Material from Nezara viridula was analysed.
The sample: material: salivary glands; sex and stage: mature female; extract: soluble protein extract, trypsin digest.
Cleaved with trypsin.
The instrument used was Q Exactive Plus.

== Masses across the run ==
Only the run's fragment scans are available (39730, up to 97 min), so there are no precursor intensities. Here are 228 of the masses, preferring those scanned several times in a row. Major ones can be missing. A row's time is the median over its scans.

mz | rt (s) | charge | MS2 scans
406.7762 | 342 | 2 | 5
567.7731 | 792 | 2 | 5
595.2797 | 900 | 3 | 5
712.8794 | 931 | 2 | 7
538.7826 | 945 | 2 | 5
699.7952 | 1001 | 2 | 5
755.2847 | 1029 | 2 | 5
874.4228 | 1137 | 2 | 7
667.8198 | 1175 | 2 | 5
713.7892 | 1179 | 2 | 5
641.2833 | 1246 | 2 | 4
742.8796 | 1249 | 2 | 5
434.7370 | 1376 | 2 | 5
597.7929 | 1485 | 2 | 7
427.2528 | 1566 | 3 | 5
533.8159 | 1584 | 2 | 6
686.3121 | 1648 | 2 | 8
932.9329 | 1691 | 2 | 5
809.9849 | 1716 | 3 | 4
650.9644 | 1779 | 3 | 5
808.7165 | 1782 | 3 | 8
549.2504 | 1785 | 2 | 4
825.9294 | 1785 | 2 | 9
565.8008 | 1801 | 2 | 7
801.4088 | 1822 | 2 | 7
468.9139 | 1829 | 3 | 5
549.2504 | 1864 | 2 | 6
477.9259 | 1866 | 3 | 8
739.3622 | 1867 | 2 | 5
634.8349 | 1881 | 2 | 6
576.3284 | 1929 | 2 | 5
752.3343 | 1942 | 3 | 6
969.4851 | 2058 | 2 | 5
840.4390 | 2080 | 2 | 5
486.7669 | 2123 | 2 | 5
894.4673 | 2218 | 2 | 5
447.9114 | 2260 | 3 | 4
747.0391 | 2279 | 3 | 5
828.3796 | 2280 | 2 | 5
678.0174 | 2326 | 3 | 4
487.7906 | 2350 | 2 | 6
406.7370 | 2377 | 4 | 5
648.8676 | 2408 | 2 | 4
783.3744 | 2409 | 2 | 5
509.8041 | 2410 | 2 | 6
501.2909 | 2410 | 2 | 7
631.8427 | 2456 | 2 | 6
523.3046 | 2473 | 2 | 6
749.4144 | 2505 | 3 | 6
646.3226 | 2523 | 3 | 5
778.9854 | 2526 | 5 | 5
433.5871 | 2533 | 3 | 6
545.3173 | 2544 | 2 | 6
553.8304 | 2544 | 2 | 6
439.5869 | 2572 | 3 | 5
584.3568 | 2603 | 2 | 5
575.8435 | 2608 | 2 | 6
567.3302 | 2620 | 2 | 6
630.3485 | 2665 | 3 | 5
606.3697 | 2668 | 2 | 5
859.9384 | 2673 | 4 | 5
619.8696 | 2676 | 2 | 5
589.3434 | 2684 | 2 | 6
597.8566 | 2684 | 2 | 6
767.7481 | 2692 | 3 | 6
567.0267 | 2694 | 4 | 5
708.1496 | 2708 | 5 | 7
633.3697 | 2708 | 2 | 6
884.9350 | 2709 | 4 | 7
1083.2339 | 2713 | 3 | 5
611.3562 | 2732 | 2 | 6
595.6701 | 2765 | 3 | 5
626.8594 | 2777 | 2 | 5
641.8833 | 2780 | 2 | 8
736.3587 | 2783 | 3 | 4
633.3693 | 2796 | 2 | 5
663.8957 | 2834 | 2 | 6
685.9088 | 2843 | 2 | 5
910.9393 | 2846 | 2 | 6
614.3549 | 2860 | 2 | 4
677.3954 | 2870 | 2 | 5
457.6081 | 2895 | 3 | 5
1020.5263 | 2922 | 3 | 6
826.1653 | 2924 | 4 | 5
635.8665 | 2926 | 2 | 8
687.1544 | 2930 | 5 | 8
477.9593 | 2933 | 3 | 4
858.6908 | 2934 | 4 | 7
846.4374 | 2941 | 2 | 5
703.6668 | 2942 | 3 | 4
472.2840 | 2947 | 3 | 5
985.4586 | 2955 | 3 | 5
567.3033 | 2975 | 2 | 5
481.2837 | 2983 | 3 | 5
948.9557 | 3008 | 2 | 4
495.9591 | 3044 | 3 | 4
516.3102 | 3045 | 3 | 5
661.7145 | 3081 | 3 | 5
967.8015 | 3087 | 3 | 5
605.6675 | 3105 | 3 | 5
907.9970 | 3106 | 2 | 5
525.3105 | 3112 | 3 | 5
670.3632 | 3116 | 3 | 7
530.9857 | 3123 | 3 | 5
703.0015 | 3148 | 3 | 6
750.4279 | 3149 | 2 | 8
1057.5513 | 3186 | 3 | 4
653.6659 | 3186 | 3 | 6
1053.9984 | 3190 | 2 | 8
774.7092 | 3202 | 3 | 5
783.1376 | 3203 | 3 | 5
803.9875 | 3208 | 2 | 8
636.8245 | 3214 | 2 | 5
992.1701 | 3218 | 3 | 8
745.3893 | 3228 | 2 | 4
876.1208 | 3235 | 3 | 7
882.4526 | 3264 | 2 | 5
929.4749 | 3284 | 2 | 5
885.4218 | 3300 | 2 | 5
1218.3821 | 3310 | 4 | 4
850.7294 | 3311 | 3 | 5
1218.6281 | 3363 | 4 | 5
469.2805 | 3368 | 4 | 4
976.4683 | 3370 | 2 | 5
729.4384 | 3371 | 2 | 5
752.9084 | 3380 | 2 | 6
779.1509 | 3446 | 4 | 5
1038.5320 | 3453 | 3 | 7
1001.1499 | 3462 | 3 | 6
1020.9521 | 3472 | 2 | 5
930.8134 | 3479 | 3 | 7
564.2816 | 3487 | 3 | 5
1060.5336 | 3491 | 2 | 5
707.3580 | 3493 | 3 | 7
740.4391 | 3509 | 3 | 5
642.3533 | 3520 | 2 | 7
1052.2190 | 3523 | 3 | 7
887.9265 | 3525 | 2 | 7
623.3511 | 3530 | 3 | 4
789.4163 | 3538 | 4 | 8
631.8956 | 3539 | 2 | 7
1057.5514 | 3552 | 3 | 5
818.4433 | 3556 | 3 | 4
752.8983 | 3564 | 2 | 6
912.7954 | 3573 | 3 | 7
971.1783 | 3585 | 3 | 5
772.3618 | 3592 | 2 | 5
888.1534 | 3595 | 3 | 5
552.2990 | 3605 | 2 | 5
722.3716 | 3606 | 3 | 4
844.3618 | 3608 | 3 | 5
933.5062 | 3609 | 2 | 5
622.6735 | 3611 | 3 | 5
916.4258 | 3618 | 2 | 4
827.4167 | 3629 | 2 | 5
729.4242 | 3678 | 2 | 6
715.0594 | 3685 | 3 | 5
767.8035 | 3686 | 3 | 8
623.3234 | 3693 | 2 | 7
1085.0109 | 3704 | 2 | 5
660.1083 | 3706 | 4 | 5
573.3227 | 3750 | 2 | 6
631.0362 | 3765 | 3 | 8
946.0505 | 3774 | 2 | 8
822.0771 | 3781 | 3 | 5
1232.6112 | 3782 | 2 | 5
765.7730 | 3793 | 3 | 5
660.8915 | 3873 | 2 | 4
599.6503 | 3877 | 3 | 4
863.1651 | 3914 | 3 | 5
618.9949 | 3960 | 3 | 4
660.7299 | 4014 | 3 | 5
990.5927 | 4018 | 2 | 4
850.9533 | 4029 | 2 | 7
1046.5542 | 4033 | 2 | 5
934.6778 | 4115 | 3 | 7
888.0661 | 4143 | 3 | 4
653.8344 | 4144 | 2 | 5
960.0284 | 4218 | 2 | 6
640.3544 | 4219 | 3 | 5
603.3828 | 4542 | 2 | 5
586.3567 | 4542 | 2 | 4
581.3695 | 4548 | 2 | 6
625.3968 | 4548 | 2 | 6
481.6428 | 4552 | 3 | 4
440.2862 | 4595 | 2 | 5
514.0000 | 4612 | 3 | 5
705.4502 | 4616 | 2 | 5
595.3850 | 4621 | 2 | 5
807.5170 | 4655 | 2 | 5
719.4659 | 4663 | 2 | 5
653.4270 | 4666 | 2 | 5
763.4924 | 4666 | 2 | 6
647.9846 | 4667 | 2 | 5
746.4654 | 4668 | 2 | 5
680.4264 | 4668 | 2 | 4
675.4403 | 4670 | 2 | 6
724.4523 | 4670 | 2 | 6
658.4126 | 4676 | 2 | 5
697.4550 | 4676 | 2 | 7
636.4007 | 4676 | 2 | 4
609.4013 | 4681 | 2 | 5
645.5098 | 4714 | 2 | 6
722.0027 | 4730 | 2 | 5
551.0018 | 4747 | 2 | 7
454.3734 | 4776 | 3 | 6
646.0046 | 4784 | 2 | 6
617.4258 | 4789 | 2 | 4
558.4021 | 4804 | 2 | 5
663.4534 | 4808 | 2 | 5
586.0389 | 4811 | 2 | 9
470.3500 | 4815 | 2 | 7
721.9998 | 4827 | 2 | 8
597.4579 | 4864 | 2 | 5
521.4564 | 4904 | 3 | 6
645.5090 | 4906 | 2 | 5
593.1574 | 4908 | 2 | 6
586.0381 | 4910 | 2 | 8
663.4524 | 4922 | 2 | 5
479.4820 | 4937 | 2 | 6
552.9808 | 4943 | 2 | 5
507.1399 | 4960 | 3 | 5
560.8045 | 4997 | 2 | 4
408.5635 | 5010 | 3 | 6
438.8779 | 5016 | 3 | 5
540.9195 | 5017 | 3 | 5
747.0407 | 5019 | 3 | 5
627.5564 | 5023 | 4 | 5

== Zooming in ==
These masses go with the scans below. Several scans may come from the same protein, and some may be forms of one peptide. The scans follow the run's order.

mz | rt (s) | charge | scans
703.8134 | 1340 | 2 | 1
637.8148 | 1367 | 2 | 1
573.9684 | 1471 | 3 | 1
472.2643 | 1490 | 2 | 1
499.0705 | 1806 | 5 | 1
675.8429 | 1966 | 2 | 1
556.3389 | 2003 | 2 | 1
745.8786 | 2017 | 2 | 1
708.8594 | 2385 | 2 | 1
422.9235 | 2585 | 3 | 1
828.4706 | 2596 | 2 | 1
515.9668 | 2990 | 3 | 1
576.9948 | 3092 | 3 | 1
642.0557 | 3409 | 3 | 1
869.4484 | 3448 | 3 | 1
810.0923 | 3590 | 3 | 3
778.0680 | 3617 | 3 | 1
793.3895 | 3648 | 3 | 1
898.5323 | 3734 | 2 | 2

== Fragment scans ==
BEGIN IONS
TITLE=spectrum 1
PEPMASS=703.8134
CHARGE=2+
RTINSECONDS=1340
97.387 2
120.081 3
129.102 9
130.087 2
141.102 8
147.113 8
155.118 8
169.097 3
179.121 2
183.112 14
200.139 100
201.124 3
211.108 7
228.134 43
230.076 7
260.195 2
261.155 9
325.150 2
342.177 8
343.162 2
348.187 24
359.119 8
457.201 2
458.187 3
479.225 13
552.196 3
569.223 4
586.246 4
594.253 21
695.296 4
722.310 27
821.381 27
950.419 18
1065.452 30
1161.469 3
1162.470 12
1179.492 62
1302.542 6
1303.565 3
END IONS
Fragment ions:
* 200.139 = a2
* 1179.492 = y10
* 228.134 = b2
* 1065.452 = y9
* 821.381 = y7
* 722.310 = y6
* 348.187 = y3
* 594.253 = y5
* 950.419 = y8
* 479.225 = y4
* 1162.470 = y10-17
* 129.102 = y1-18
* 261.155 = y2
* 147.113 = y1
* 342.177 = b3
* 359.119 = int. NDE
* 230.076 = int. ND
* 211.108 = b2-17
* 695.296 = precursor-17^2
* 586.246 = b5
* 569.223 = b5-17
* 1161.469 = y10-18
* 458.187 = int. NDEV
* 325.150 = b3-17
* 457.201 = b4
* 343.162 = int. LND
* 130.087 = y1-17
Possible peptides:
#1 NLNDEVQDMSNK	0.99
Protein: C-1-tetrahydrofolate synthase, cytoplasmic (NEZAVI_LOCUS4394, A0A9P0EES2)

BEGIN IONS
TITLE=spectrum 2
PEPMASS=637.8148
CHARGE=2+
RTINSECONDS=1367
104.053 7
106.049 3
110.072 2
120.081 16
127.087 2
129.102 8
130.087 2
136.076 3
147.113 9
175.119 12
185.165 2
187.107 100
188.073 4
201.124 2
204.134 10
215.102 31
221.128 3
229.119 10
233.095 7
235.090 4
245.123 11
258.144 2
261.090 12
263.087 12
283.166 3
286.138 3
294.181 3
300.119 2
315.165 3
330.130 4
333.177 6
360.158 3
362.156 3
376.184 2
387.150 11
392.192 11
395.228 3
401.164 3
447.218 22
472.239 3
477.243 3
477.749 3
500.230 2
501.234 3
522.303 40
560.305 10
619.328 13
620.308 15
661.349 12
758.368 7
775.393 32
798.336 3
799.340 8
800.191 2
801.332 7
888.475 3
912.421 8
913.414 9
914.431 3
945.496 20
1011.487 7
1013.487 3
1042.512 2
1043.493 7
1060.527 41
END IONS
Fragment ions:
* 187.107 = a2
* 1060.527 = y10
* 775.393 = y7
* 215.102 = b2
* 447.218 = y4
* 945.496 = y9
* 661.349 = y6
* 387.150 = b4
* 204.134 = y2
* 560.305 = y5
* 147.113 = y1
* 129.102 = y1-18
* 1043.493 = y10-17
* 758.368 = y7-17
* 333.177 = y3
* 330.130 = b3
* 472.239 = a5
* 888.475 = y8
* 286.138 = int. DGL
* 315.165 = y3-18
* 1042.512 = y10-18
* 130.087 = y1-17
* 500.230 = b5
Possible peptides:
#1 DVDGLNTINEGK	0.99
Protein: C-1-tetrahydrofolate synthase, cytoplasmic (NEZAVI_LOCUS4394, A0A9P0EES2)

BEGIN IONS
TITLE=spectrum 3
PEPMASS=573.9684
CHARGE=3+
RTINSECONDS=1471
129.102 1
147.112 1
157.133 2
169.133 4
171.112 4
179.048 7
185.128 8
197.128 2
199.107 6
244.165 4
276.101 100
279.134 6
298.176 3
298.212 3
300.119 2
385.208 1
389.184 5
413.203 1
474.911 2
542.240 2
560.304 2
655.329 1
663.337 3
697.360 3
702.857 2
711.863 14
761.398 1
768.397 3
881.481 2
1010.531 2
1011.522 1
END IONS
Fragment ions:
* 711.863 = y13^2
* 199.107 = b2
* 171.112 = a2
* 244.165 = y2
* 768.397 = y7
* 663.337 = y12^2
* 298.176 = b3
* 697.360 = y6
* 474.911 = y13^3
* 560.304 = y5
* 300.119 = int. PSD
* 881.481 = y8
* 702.857 = y13-18^2
* 542.240 = int. PSDIE
* 1010.531 = y9
* 413.203 = int. PSDI
* 761.398 = y14^2
* 655.329 = int. PSDIEI
* 147.112 = y1
* 129.102 = y1-18
Possible peptides:
#1 TPVPSDIEIAHSQTPK	0.99
Protein: C-1-tetrahydrofolate synthase, cytoplasmic (NEZAVI_LOCUS4394, A0A9P0EES2)

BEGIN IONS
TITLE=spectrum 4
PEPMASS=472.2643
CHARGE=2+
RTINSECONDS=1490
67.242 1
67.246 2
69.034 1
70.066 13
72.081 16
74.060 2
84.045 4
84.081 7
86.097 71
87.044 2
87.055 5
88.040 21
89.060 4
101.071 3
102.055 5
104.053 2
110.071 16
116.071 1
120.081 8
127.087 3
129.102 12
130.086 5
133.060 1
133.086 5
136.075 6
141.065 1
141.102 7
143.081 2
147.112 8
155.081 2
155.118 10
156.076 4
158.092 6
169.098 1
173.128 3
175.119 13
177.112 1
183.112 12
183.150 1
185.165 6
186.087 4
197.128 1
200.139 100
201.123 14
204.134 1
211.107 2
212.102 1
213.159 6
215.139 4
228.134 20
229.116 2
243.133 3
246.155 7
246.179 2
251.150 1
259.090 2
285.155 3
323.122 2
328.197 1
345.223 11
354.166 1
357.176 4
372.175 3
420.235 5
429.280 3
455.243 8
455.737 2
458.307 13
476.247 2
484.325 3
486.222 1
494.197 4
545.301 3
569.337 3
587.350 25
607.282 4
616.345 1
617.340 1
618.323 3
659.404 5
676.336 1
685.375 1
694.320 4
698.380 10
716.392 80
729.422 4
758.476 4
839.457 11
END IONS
Fragment ions:
* 200.139 = a2
* 716.392 = y6
* 86.097 = Imm-L/I
* 587.350 = y5
* 228.134 = b2
* 72.081 = Imm-V
* 458.307 = y4
* 175.119 = y1
* 345.223 = y3
* 246.155 = y2
* 185.165 = int. IV-28
* 213.159 = int. IV
* 158.092 = y1-17
* 87.055 = a1
* 102.055 = Imm-E
* 357.176 = b3
* 215.139 = int. IE-28
* 84.045 = Imm-E-18
* 243.133 = int. IE
* 569.337 = y5-18
* 372.175 = int. IEE
* 211.107 = b2-17
* 259.090 = int. EE
* 328.197 = y3-17
* 354.166 = int. IEE-18
* 486.222 = b4
Possible peptides:
#1 NIEEIVAR	0.99
Protein: C-1-tetrahydrofolate synthase, cytoplasmic (NEZAVI_LOCUS4394, A0A9P0EES2)

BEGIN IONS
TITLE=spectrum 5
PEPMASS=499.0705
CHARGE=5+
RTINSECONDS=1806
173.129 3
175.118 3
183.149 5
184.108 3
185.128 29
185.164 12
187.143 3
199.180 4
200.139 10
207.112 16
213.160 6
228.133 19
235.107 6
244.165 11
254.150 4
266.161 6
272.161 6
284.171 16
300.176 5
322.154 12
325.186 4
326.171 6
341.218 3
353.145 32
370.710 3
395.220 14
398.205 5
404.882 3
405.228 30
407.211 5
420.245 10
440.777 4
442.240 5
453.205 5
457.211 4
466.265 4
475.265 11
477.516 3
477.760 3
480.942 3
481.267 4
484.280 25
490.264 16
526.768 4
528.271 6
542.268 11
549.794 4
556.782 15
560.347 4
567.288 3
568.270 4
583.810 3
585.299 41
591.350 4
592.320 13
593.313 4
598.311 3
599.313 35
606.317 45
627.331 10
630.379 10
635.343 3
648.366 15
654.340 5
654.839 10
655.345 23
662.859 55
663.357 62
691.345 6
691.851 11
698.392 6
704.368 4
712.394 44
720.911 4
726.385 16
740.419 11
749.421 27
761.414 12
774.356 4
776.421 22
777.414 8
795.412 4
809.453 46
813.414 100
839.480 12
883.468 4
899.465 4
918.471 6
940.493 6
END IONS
Fragment ions:
* 663.357 = b12^2 iso1
* 662.859 = b12^2
* 809.453 = y7
* 606.317 = b11^2
* 712.394 = y6
* 585.299 = b5
* 599.313 = y5
* 405.228 = y7^2
* 484.280 = y4
* 776.421 = b14^2
* 284.171 = y2
* 556.782 = b10^2
* 475.265 = b13^3
* 627.331 = int. PHVHGV
* 266.161 = y2-18
* 940.493 = y8
* 528.271 = b9^2
* 918.471 = b8
* 326.171 = int. PLD
* 453.205 = int. DSIH
* 654.340 = b12-17^2
* 442.240 = b12^3
* 568.270 = b5-17
* 457.211 = int. MPLD
* 341.218 = int. IVQ
* 567.288 = b5-18
Possible peptides:
#1 KLNNDPHVHGVIVQMPLDSIHK	0.99
Protein: C-1-tetrahydrofolate synthase, cytoplasmic (NEZAVI_LOCUS4394, A0A9P0EES2)

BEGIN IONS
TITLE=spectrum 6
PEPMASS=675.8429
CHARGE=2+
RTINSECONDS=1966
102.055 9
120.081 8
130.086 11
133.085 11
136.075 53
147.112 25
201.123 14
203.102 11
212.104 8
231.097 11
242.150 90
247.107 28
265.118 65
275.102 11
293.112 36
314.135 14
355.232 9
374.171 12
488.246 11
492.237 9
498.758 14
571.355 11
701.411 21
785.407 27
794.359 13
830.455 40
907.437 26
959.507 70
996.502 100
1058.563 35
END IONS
Fragment ions:
* 959.507 = y8
* 265.118 = a2
* 136.075 = Imm-Y
* 830.455 = y7
* 293.112 = b2
* 1058.563 = y9
* 147.112 = y1
* 701.411 = y6
* 374.171 = b3-18
* 130.086 = y1-17
* 275.102 = b2-18
* 102.055 = a1
Possible peptides:
#1 EYVEENLDLVK	0.99
Protein: C-1-tetrahydrofolate synthase, cytoplasmic (NEZAVI_LOCUS4394, A0A9P0EES2)

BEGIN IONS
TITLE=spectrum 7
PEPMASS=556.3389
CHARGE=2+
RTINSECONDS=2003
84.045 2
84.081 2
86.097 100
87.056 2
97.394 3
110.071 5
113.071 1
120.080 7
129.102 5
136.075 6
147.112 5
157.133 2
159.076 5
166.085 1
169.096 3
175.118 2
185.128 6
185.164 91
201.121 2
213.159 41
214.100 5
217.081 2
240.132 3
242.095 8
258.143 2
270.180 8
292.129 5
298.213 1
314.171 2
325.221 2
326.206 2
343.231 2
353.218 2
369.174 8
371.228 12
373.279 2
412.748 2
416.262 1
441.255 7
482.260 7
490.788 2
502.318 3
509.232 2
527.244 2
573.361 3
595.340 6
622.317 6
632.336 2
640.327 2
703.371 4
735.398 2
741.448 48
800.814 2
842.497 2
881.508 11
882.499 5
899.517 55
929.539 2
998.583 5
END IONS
Fragment ions:
* 86.097 = Imm-L/I
* 185.164 = a2
* 899.517 = y9
* 741.448 = y7
* 213.159 = b2
* 371.228 = b4
* 881.508 = y9-18
* 270.180 = b3
* 369.174 = int. PAAE
* 482.260 = int. PAAEL
* 441.255 = y9-18^2
* 595.340 = int. PAAELL
* 998.583 = y10
* 147.112 = y1
* 159.076 = int. GT
* 129.102 = y1-18
* 502.318 = y4
* 573.361 = y5
* 169.096 = int. PA
* 240.132 = int. PAA
* 353.218 = b4-18
* 258.143 = int. VGT
* 84.045 = Imm-E-18
* 842.497 = y8
* 412.748 = y8-18^2
* 373.279 = y3
* 84.081 = Imm-K-17
* 343.231 = a4
* 314.171 = int. AEL
* 490.788 = y10-18^2
Possible peptides:
#1 IVGTPAAELLK	0.99
Protein: C-1-tetrahydrofolate synthase, cytoplasmic (NEZAVI_LOCUS4394, A0A9P0EES2)

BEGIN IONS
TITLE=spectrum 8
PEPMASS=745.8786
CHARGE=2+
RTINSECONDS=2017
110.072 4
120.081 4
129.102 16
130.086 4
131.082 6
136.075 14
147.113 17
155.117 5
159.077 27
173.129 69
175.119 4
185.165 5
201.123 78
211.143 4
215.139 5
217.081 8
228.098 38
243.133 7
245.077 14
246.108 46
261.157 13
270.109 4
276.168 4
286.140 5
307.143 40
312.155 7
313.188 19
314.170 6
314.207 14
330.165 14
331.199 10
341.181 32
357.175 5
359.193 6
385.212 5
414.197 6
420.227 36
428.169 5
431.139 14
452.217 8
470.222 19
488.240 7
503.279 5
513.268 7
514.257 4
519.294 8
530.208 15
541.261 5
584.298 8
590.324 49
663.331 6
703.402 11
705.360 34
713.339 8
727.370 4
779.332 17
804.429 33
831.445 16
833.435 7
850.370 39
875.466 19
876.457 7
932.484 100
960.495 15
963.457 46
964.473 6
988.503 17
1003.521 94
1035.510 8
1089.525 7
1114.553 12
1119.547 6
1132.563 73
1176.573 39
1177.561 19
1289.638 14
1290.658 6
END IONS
Fragment ions:
* 932.484 = y9
* 1003.521 = y10
* 201.123 = int. SI
* 1132.563 = y11
* 173.129 = int. SI-28
* 590.324 = y5
* 246.108 = b3
* 307.143 = y2
* 228.098 = b3-18
* 420.227 = y3
* 705.360 = y6
* 804.429 = y7
* 341.181 = b4-18
* 159.077 = b2
* 470.222 = b5-18
* 875.466 = y8
* 147.113 = y1
* 129.102 = y1-18
* 330.165 = int. SIE
* 1114.553 = y11-18
* 331.199 = a4
* 519.294 = y4
* 243.133 = int. IE
* 488.240 = b5
* 312.155 = int. SIE-18
* 314.170 = int. IEA
* 359.193 = b4
* 131.082 = a2
* 357.175 = int. AVDA
* 286.140 = int. AVD
* 541.261 = b6-18
* 215.139 = int. IE-28
* 130.086 = y1-17
Possible peptides:
#1 SASIEAGAVDAVIC(+57.02)K	0.99
Protein: C-1-tetrahydrofolate synthase, cytoplasmic (NEZAVI_LOCUS4394, A0A9P0EES2)
Likely also present: DEEGVIAC(+57.02)LDDTR [z=2] - y1 175.119, b2 245.077, y2 276.168, b4 431.139, b5 530.208, y6 779.332, y7 850.370, y8 963.457, y10 1119.547

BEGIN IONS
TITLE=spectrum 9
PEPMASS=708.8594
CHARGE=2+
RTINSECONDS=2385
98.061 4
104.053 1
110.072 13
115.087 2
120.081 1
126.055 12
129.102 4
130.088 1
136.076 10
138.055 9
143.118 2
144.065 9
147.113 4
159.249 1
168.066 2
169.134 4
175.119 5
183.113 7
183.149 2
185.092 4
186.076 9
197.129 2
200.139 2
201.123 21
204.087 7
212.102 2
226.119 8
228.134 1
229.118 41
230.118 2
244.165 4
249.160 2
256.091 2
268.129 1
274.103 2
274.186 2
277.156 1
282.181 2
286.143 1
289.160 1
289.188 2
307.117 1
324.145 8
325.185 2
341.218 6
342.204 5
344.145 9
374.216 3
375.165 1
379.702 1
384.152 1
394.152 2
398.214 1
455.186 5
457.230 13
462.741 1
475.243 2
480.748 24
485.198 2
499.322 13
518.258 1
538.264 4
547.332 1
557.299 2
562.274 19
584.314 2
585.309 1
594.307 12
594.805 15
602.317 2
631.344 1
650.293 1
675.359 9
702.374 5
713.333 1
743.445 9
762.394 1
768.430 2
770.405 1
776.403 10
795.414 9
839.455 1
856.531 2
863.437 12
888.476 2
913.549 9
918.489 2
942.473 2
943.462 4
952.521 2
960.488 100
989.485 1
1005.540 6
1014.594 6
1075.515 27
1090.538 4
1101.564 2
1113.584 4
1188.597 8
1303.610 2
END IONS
Fragment ions:
* 960.488 = y8
* 229.118 = b2
* 1075.515 = y9
* 480.748 = y8^2
* 201.123 = a2
* 562.274 = y4
* 594.805 = y10^2
* 457.230 = b4
* 863.437 = y7
* 776.403 = y6
* 675.359 = y5
* 344.145 = int. DID
* 1188.597 = y10
* 175.119 = y1
* 342.204 = b3
* 943.462 = y8-17
* 185.092 = int. PS
* 538.264 = y9^2
* 942.473 = b9
* 1303.610 = y11
* 475.243 = y3
* 379.702 = y6-18^2
* 289.160 = y2
Possible peptides:
#1 LDIDPSTISWNR	0.99
Protein: C-1-tetrahydrofolate synthase, cytoplasmic (NEZAVI_LOCUS4394, A0A9P0EES2)

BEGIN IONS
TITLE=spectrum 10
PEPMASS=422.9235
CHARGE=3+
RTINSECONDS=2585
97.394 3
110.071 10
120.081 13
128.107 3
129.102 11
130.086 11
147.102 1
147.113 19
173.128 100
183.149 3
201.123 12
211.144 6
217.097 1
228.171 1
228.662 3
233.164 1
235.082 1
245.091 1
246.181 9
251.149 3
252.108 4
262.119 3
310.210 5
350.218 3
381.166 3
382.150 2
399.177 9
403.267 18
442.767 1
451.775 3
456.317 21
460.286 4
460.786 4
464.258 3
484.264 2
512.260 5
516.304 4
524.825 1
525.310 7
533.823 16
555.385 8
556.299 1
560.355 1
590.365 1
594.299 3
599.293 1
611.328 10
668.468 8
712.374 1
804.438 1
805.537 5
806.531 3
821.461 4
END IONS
Fragment ions:
* 173.128 = a2
* 456.317 = y4
* 147.113 = y1
* 403.267 = y7^2
* 533.823 = y9^2
* 120.081 = Imm-F
* 201.123 = b2
* 130.086 = y1-17
* 129.102 = y1-18
* 110.071 = Imm-H
* 246.181 = y2
* 399.177 = int. FNH
* 668.468 = y6
* 555.385 = y5
* 525.310 = y9-17^2
* 211.144 = int. PL
* 310.210 = int. LVP
* 512.260 = int. LFNH
* 460.786 = y8^2 iso1
* 460.286 = y8^2
* 252.108 = int. NH
* 251.149 = int. HL
* 451.775 = y8-17^2
* 228.662 = y4^2
* 262.119 = int. FN
* 183.149 = int. PL-28
* 464.258 = int. NHLV
* 350.218 = int. HLV
* 228.171 = y2-18
* 590.365 = y10^2
* 712.374 = b6
* 599.293 = b5
Possible peptides:
#1 SLFNHLVPLVK	0.99
Protein: C-1-tetrahydrofolate synthase, cytoplasmic (NEZAVI_LOCUS4394, A0A9P0EES2)

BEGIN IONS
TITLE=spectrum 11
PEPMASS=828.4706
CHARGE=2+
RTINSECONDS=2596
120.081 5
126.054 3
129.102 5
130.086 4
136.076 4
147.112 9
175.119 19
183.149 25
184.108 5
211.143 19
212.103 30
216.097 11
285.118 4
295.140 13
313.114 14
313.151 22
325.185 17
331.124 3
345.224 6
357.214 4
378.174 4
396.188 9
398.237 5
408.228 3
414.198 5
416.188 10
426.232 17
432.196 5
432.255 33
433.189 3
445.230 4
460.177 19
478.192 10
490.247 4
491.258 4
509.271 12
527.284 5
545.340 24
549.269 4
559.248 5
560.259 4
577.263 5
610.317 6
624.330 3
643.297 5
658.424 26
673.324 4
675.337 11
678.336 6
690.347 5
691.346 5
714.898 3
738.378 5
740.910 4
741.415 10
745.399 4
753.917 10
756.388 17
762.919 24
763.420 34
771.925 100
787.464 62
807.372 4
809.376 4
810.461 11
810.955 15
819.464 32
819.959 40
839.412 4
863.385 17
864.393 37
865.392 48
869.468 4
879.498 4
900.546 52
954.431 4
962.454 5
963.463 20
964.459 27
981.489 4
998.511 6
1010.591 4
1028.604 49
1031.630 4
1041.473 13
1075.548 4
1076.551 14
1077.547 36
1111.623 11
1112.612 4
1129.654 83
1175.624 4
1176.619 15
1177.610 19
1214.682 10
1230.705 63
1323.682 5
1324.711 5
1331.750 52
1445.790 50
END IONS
Fragment ions:
* 771.925 = y14^2
* 1129.654 = y10
* 1230.705 = y11
* 787.464 = y7
* 1331.750 = y12
* 900.546 = y8
* 1445.790 = y13
* 1028.604 = y9
* 819.959 = precursor-17^2
* 763.420 = y14-17^2
* 432.255 = y4
* 819.464 = precursor-18^2
* 212.103 = int. PN
* 658.424 = y6
* 183.149 = a2
* 762.919 = y14-18^2
* 545.340 = y5
* 313.151 = int. PNT
* 175.119 = y1
* 211.143 = b2
* 756.388 = b7
* 426.232 = b4
* 325.185 = b3
* 295.140 = int. PNT-18
* 509.271 = b5-18
* 216.097 = int. NT
* 345.224 = y3
* 998.511 = b9
* 610.317 = b6-18
* 184.108 = int. PN-28
* 414.198 = int. PNTT
* 738.378 = b7-18
* 527.284 = b5
* 398.237 = a4
* 1010.591 = y9-18
* 869.468 = b8
* 981.489 = b9-17
* 408.228 = b4-18
Possible peptides:
#1 LPNTTTQIELLSAVR	0.99
Protein: C-1-tetrahydrofolate synthase, cytoplasmic (NEZAVI_LOCUS4394, A0A9P0EES2)

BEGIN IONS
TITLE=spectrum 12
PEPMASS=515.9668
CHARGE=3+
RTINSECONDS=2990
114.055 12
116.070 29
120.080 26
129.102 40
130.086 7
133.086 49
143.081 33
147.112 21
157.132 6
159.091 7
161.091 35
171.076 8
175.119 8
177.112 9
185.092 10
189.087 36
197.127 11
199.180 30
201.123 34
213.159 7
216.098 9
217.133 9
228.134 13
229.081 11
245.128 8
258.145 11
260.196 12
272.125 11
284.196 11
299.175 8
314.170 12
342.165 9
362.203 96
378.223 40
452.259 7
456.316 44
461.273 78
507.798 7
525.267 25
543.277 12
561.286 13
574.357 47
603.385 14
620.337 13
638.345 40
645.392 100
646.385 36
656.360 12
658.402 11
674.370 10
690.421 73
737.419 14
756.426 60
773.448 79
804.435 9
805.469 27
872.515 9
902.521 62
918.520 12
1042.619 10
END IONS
Fragment ions:
* 645.392 = y6
* 362.203 = y3
* 773.448 = precursor^2
* 461.273 = y4
* 756.426 = y7-17
* 574.357 = y5
* 129.102 = y1-18
* 378.223 = y7-18^2
* 189.087 = b2
* 161.091 = a2
* 147.112 = y1
* 228.134 = int. VQ
* 561.286 = b6
* 543.277 = b6-18
* 656.360 = b7-18
* 284.196 = int. LGL
* 272.125 = b3-18
* 258.145 = y2-17
* 674.370 = b7
* 1042.619 = y10
* 872.515 = y8
* 216.098 = int. SQ
* 171.076 = b2-18
* 130.086 = y1-17
* 213.159 = int. LV
Possible peptides:
#1 STTTLGLVQALVSQK	0.99
Protein: C-1-tetrahydrofolate synthase, cytoplasmic (NEZAVI_LOCUS4394, A0A9P0EES2)

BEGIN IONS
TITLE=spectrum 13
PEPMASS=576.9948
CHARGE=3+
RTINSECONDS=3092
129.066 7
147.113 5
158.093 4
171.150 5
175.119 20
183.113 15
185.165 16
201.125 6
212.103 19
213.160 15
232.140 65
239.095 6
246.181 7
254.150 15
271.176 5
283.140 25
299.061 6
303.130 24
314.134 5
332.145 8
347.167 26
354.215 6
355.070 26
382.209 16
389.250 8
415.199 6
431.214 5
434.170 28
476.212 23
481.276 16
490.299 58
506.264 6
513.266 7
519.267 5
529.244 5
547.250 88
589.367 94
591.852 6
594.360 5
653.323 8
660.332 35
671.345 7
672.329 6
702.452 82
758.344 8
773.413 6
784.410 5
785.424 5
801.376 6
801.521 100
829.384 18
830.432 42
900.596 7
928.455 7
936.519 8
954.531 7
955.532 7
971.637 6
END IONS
Fragment ions:
* 801.521 = y7
* 589.367 = y5
* 547.250 = b5
* 702.452 = y6
* 490.299 = y4
* 434.170 = b4
* 283.140 = int. PNA
* 303.130 = b3
* 175.119 = y1
* 212.103 = int. PN
* 829.384 = b8
* 382.209 = int. PNAV
* 185.165 = int. VL-28
* 481.276 = int. PNAVV
* 183.113 = int. VT-18
* 213.160 = int. VL
* 389.250 = y3
* 758.344 = b7
* 900.596 = y8
* 928.455 = b9
* 971.637 = y9
* 201.125 = int. VT
* 271.176 = y2-17
* 529.244 = b5-18
* 594.360 = int. PNAVVL
* 158.093 = y1-17
Possible peptides:
#1 SSQMIPNAVVLVTTIR	0.99
Protein: C-1-tetrahydrofolate synthase, cytoplasmic (NEZAVI_LOCUS4394, A0A9P0EES2)

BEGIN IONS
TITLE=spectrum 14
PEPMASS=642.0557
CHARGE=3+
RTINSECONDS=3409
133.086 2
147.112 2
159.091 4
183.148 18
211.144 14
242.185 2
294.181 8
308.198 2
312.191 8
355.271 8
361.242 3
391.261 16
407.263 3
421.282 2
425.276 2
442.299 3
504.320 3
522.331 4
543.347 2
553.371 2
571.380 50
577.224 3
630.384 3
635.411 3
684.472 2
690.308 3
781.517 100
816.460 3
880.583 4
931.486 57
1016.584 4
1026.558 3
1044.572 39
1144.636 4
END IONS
Fragment ions:
* 781.517 = y7
* 931.486 = b8
* 571.380 = y5
* 1044.572 = b9
* 183.148 = int. PL-28
* 391.261 = y7^2
* 211.144 = int. PL
* 312.191 = int. PLT
* 355.271 = b3
* 294.181 = int. PLT-18
* 880.583 = y8
* 159.091 = Imm-W
* 522.331 = int. PLPLT
* 816.460 = b7
* 635.411 = int. PLPLTI
* 361.242 = y3
* 442.299 = b4
* 407.263 = int. VPLP
* 1026.558 = b9-18
* 630.384 = b6
* 543.347 = b5
* 684.472 = y6
* 425.276 = b4-17
* 553.371 = y5-18
* 147.112 = y1
* 308.198 = int. PLP
* 421.282 = int. PLPL
* 242.185 = b2
Possible peptides:
#1 KLLSTSWDIVPLPLTIK	0.99
Protein: C-1-tetrahydrofolate synthase, cytoplasmic (NEZAVI_LOCUS4394, A0A9P0EES2)

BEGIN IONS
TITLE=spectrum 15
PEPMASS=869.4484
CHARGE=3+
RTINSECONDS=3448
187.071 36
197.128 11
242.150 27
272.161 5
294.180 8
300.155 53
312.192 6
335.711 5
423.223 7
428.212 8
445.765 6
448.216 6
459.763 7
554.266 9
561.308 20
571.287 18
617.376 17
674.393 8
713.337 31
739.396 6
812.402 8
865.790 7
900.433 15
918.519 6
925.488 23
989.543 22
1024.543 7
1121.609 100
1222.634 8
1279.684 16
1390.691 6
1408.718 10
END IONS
Fragment ions:
* 1121.609 = y11
* 300.155 = b3
* 187.071 = b2
* 713.337 = y7
* 242.150 = int. IQ
* 925.488 = y9
* 561.308 = y11^2
* 571.287 = int. PTLMQ
* 617.376 = int. PVLVHA
* 1279.684 = y13
* 197.128 = int. PV
* 1408.718 = y14
* 812.402 = y8
* 428.212 = b4
* 294.180 = int. PTL-18
* 1024.543 = y10
* 312.192 = int. PTL
* 739.396 = b7
* 448.216 = y4
* 272.161 = a3
Possible peptides:
#1 DAIQPTLMQSLEGTPVLVHAGPFAN	0.99
Protein: C-1-tetrahydrofolate synthase, cytoplasmic (NEZAVI_LOCUS4394, A0A9P0EES2)

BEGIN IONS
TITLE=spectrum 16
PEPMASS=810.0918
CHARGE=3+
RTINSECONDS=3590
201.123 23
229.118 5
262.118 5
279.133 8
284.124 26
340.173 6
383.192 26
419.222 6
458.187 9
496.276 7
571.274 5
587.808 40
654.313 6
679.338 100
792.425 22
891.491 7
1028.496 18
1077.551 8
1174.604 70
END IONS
Fragment ions:
* 679.338 = y6
* 1174.604 = y11
* 587.808 = y11^2
* 284.124 = int. PGE
* 383.192 = int. PGEV
* 201.123 = a2
* 792.425 = y7
* 1028.496 = b10
* 458.187 = b4
* 1077.551 = y10
* 496.276 = int. PGEVI
* 891.491 = y8
* 340.173 = y6^2
* 419.222 = y4
* 571.274 = b5
* 229.118 = b2
Possible peptides:
#1 DINDLASEIGLLPGEVIPYGNTK	0.90
Protein: C-1-tetrahydrofolate synthase, cytoplasmic (NEZAVI_LOCUS4394, A0A9P0EES2)

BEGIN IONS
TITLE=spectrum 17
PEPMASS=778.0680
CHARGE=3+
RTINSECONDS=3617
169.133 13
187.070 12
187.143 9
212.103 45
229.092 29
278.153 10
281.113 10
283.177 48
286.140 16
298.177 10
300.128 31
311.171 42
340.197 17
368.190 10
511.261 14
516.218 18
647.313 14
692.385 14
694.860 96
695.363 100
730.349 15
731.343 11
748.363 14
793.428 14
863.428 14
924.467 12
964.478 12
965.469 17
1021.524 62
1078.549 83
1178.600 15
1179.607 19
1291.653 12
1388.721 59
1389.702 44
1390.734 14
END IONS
Fragment ions:
* 695.363 = y14^2 iso1
* 694.860 = y14^2
* 1078.549 = y10
* 1021.524 = y9
* 1388.721 = y14
* 212.103 = int. PGG
* 311.171 = int. VPGG
* 300.128 = b3
* 229.092 = b2
* 516.218 = b5-18
* 730.349 = b7-18
* 692.385 = y6
* 1390.734 = b15-18
* 748.363 = b7
* 793.428 = y7
* 647.313 = b6
* 511.261 = y9^2
* 924.467 = y8
* 1291.653 = y13
* 731.343 = b7-17
* 298.177 = int. TPV
* 368.190 = int. PGGVG
* 278.153 = y2
Possible peptides:
#1 NNASFITPVPGGVGPMTVAMLMK	0.99
Protein: C-1-tetrahydrofolate synthase, cytoplasmic (NEZAVI_LOCUS4394, A0A9P0EES2)

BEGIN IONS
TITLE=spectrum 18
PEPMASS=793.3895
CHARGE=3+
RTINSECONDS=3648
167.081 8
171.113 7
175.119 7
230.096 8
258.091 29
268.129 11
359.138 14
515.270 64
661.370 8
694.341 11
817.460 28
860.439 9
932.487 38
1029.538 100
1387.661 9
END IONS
Fragment ions:
* 1029.538 = y9
* 515.270 = y9^2
* 932.487 = y8
* 258.091 = int. PC(+57.02)
* 817.460 = y7
* 359.138 = int. PC(+57.02)T
* 694.341 = y12^2
* 1387.661 = y12
* 860.439 = b9
* 661.370 = y5
* 230.096 = int. PC(+57.02)-28
* 175.119 = y1
* 171.113 = b2
Possible peptides:
#1 VAIGDLSGFMPC(+57.02)TPN(+0.98)GVMELIR	0.90
Protein: C-1-tetrahydrofolate synthase, cytoplasmic (NEZAVI_LOCUS4394, A0A9P0EES2)

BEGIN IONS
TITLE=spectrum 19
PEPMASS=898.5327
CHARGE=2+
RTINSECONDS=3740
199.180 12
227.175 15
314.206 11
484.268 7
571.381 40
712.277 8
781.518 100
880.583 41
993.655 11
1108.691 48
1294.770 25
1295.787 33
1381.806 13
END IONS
Compared with scan 14, this peptide measures about 128.09 Da lighter. Shared peaks include that scan's y5, y7 and y8. Moved by the same mass: that scan's b3 to 227.175 (b2 here), b4 to 314.206 (b3 here).
Fragment ions:
* 781.518 = y7
* 1108.691 = y10
* 880.583 = y8
* 571.381 = y5
* 1294.770 = y11
* 227.175 = b2
* 1381.806 = y12
* 199.180 = a2
* 314.206 = b3
Possible peptides:
#1 LLSTSWDIVPLPLTIK	0.99
Protein: C-1-tetrahydrofolate synthase, cytoplasmic (NEZAVI_LOCUS4394, A0A9P0EES2)

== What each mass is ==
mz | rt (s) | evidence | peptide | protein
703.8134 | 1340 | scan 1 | NLNDEVQDMSNK | C-1-tetrahydrofolate synthase, cytoplasmic (A0A9P0EES2)
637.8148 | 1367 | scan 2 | DVDGLNTINEGK | C-1-tetrahydrofolate synthase, cytoplasmic (A0A9P0EES2)
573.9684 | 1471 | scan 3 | TPVPSDIEIAHSQTPK | C-1-tetrahydrofolate synthase, cytoplasmic (A0A9P0EES2)
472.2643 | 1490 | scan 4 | NIEEIVAR | C-1-tetrahydrofolate synthase, cytoplasmic (A0A9P0EES2)
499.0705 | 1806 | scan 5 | KLNNDPHVHGVIVQMPLDSIHK | C-1-tetrahydrofolate synthase, cytoplasmic (A0A9P0EES2)
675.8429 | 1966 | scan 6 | EYVEENLDLVK | C-1-tetrahydrofolate synthase, cytoplasmic (A0A9P0EES2)
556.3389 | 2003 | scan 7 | IVGTPAAELLK | C-1-tetrahydrofolate synthase, cytoplasmic (A0A9P0EES2)
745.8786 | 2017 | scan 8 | SASIEAGAVDAVIC(+57.02)K | C-1-tetrahydrofolate synthase, cytoplasmic (A0A9P0EES2)
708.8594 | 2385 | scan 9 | LDIDPSTISWNR | C-1-tetrahydrofolate synthase, cytoplasmic (A0A9P0EES2)
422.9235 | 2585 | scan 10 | SLFNHLVPLVK | C-1-tetrahydrofolate synthase, cytoplasmic (A0A9P0EES2)
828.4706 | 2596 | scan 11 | LPNTTTQIELLSAVR | C-1-tetrahydrofolate synthase, cytoplasmic (A0A9P0EES2)
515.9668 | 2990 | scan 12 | STTTLGLVQALVSQK | C-1-tetrahydrofolate synthase, cytoplasmic (A0A9P0EES2)
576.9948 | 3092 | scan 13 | SSQMIPNAVVLVTTIR | C-1-tetrahydrofolate synthase, cytoplasmic (A0A9P0EES2)
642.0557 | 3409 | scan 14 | KLLSTSWDIVPLPLTIK | C-1-tetrahydrofolate synthase, cytoplasmic (A0A9P0EES2)
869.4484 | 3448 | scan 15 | DAIQPTLMQSLEGTPVLVHAGPFAN | C-1-tetrahydrofolate synthase, cytoplasmic (A0A9P0EES2)
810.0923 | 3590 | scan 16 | DINDLASEIGLLPGEVIPYGNTK | C-1-tetrahydrofolate synthase, cytoplasmic (A0A9P0EES2)
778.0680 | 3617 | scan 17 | NNASFITPVPGGVGPMTVAMLMK | C-1-tetrahydrofolate synthase, cytoplasmic (A0A9P0EES2)
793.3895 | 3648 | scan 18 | VAIGDLSGFMPC(+57.02)TPN(+0.98)GVMELIR | C-1-tetrahydrofolate synthase, cytoplasmic (A0A9P0EES2)
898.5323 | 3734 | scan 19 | LLSTSWDIVPLPLTIK | C-1-tetrahydrofolate synthase, cytoplasmic (A0A9P0EES2)

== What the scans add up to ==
- Scans 1, 2, 3, 4, 5, 6, 7, 8, 9, 10, 11, 12, 13, 14, 15, 16, 17, 18 and 19: 19 peptides of C-1-tetrahydrofolate synthase, cytoplasmic (NEZAVI_LOCUS4394, A0A9P0EES2). These scans cover residues 57-68, 110-146, 161-194, 213-223, 238-245, 300-322, 334-389, 424-438, 511-521, 558-569, 654-678, 724-739, 759-769 and 809-823 of its 972 residues.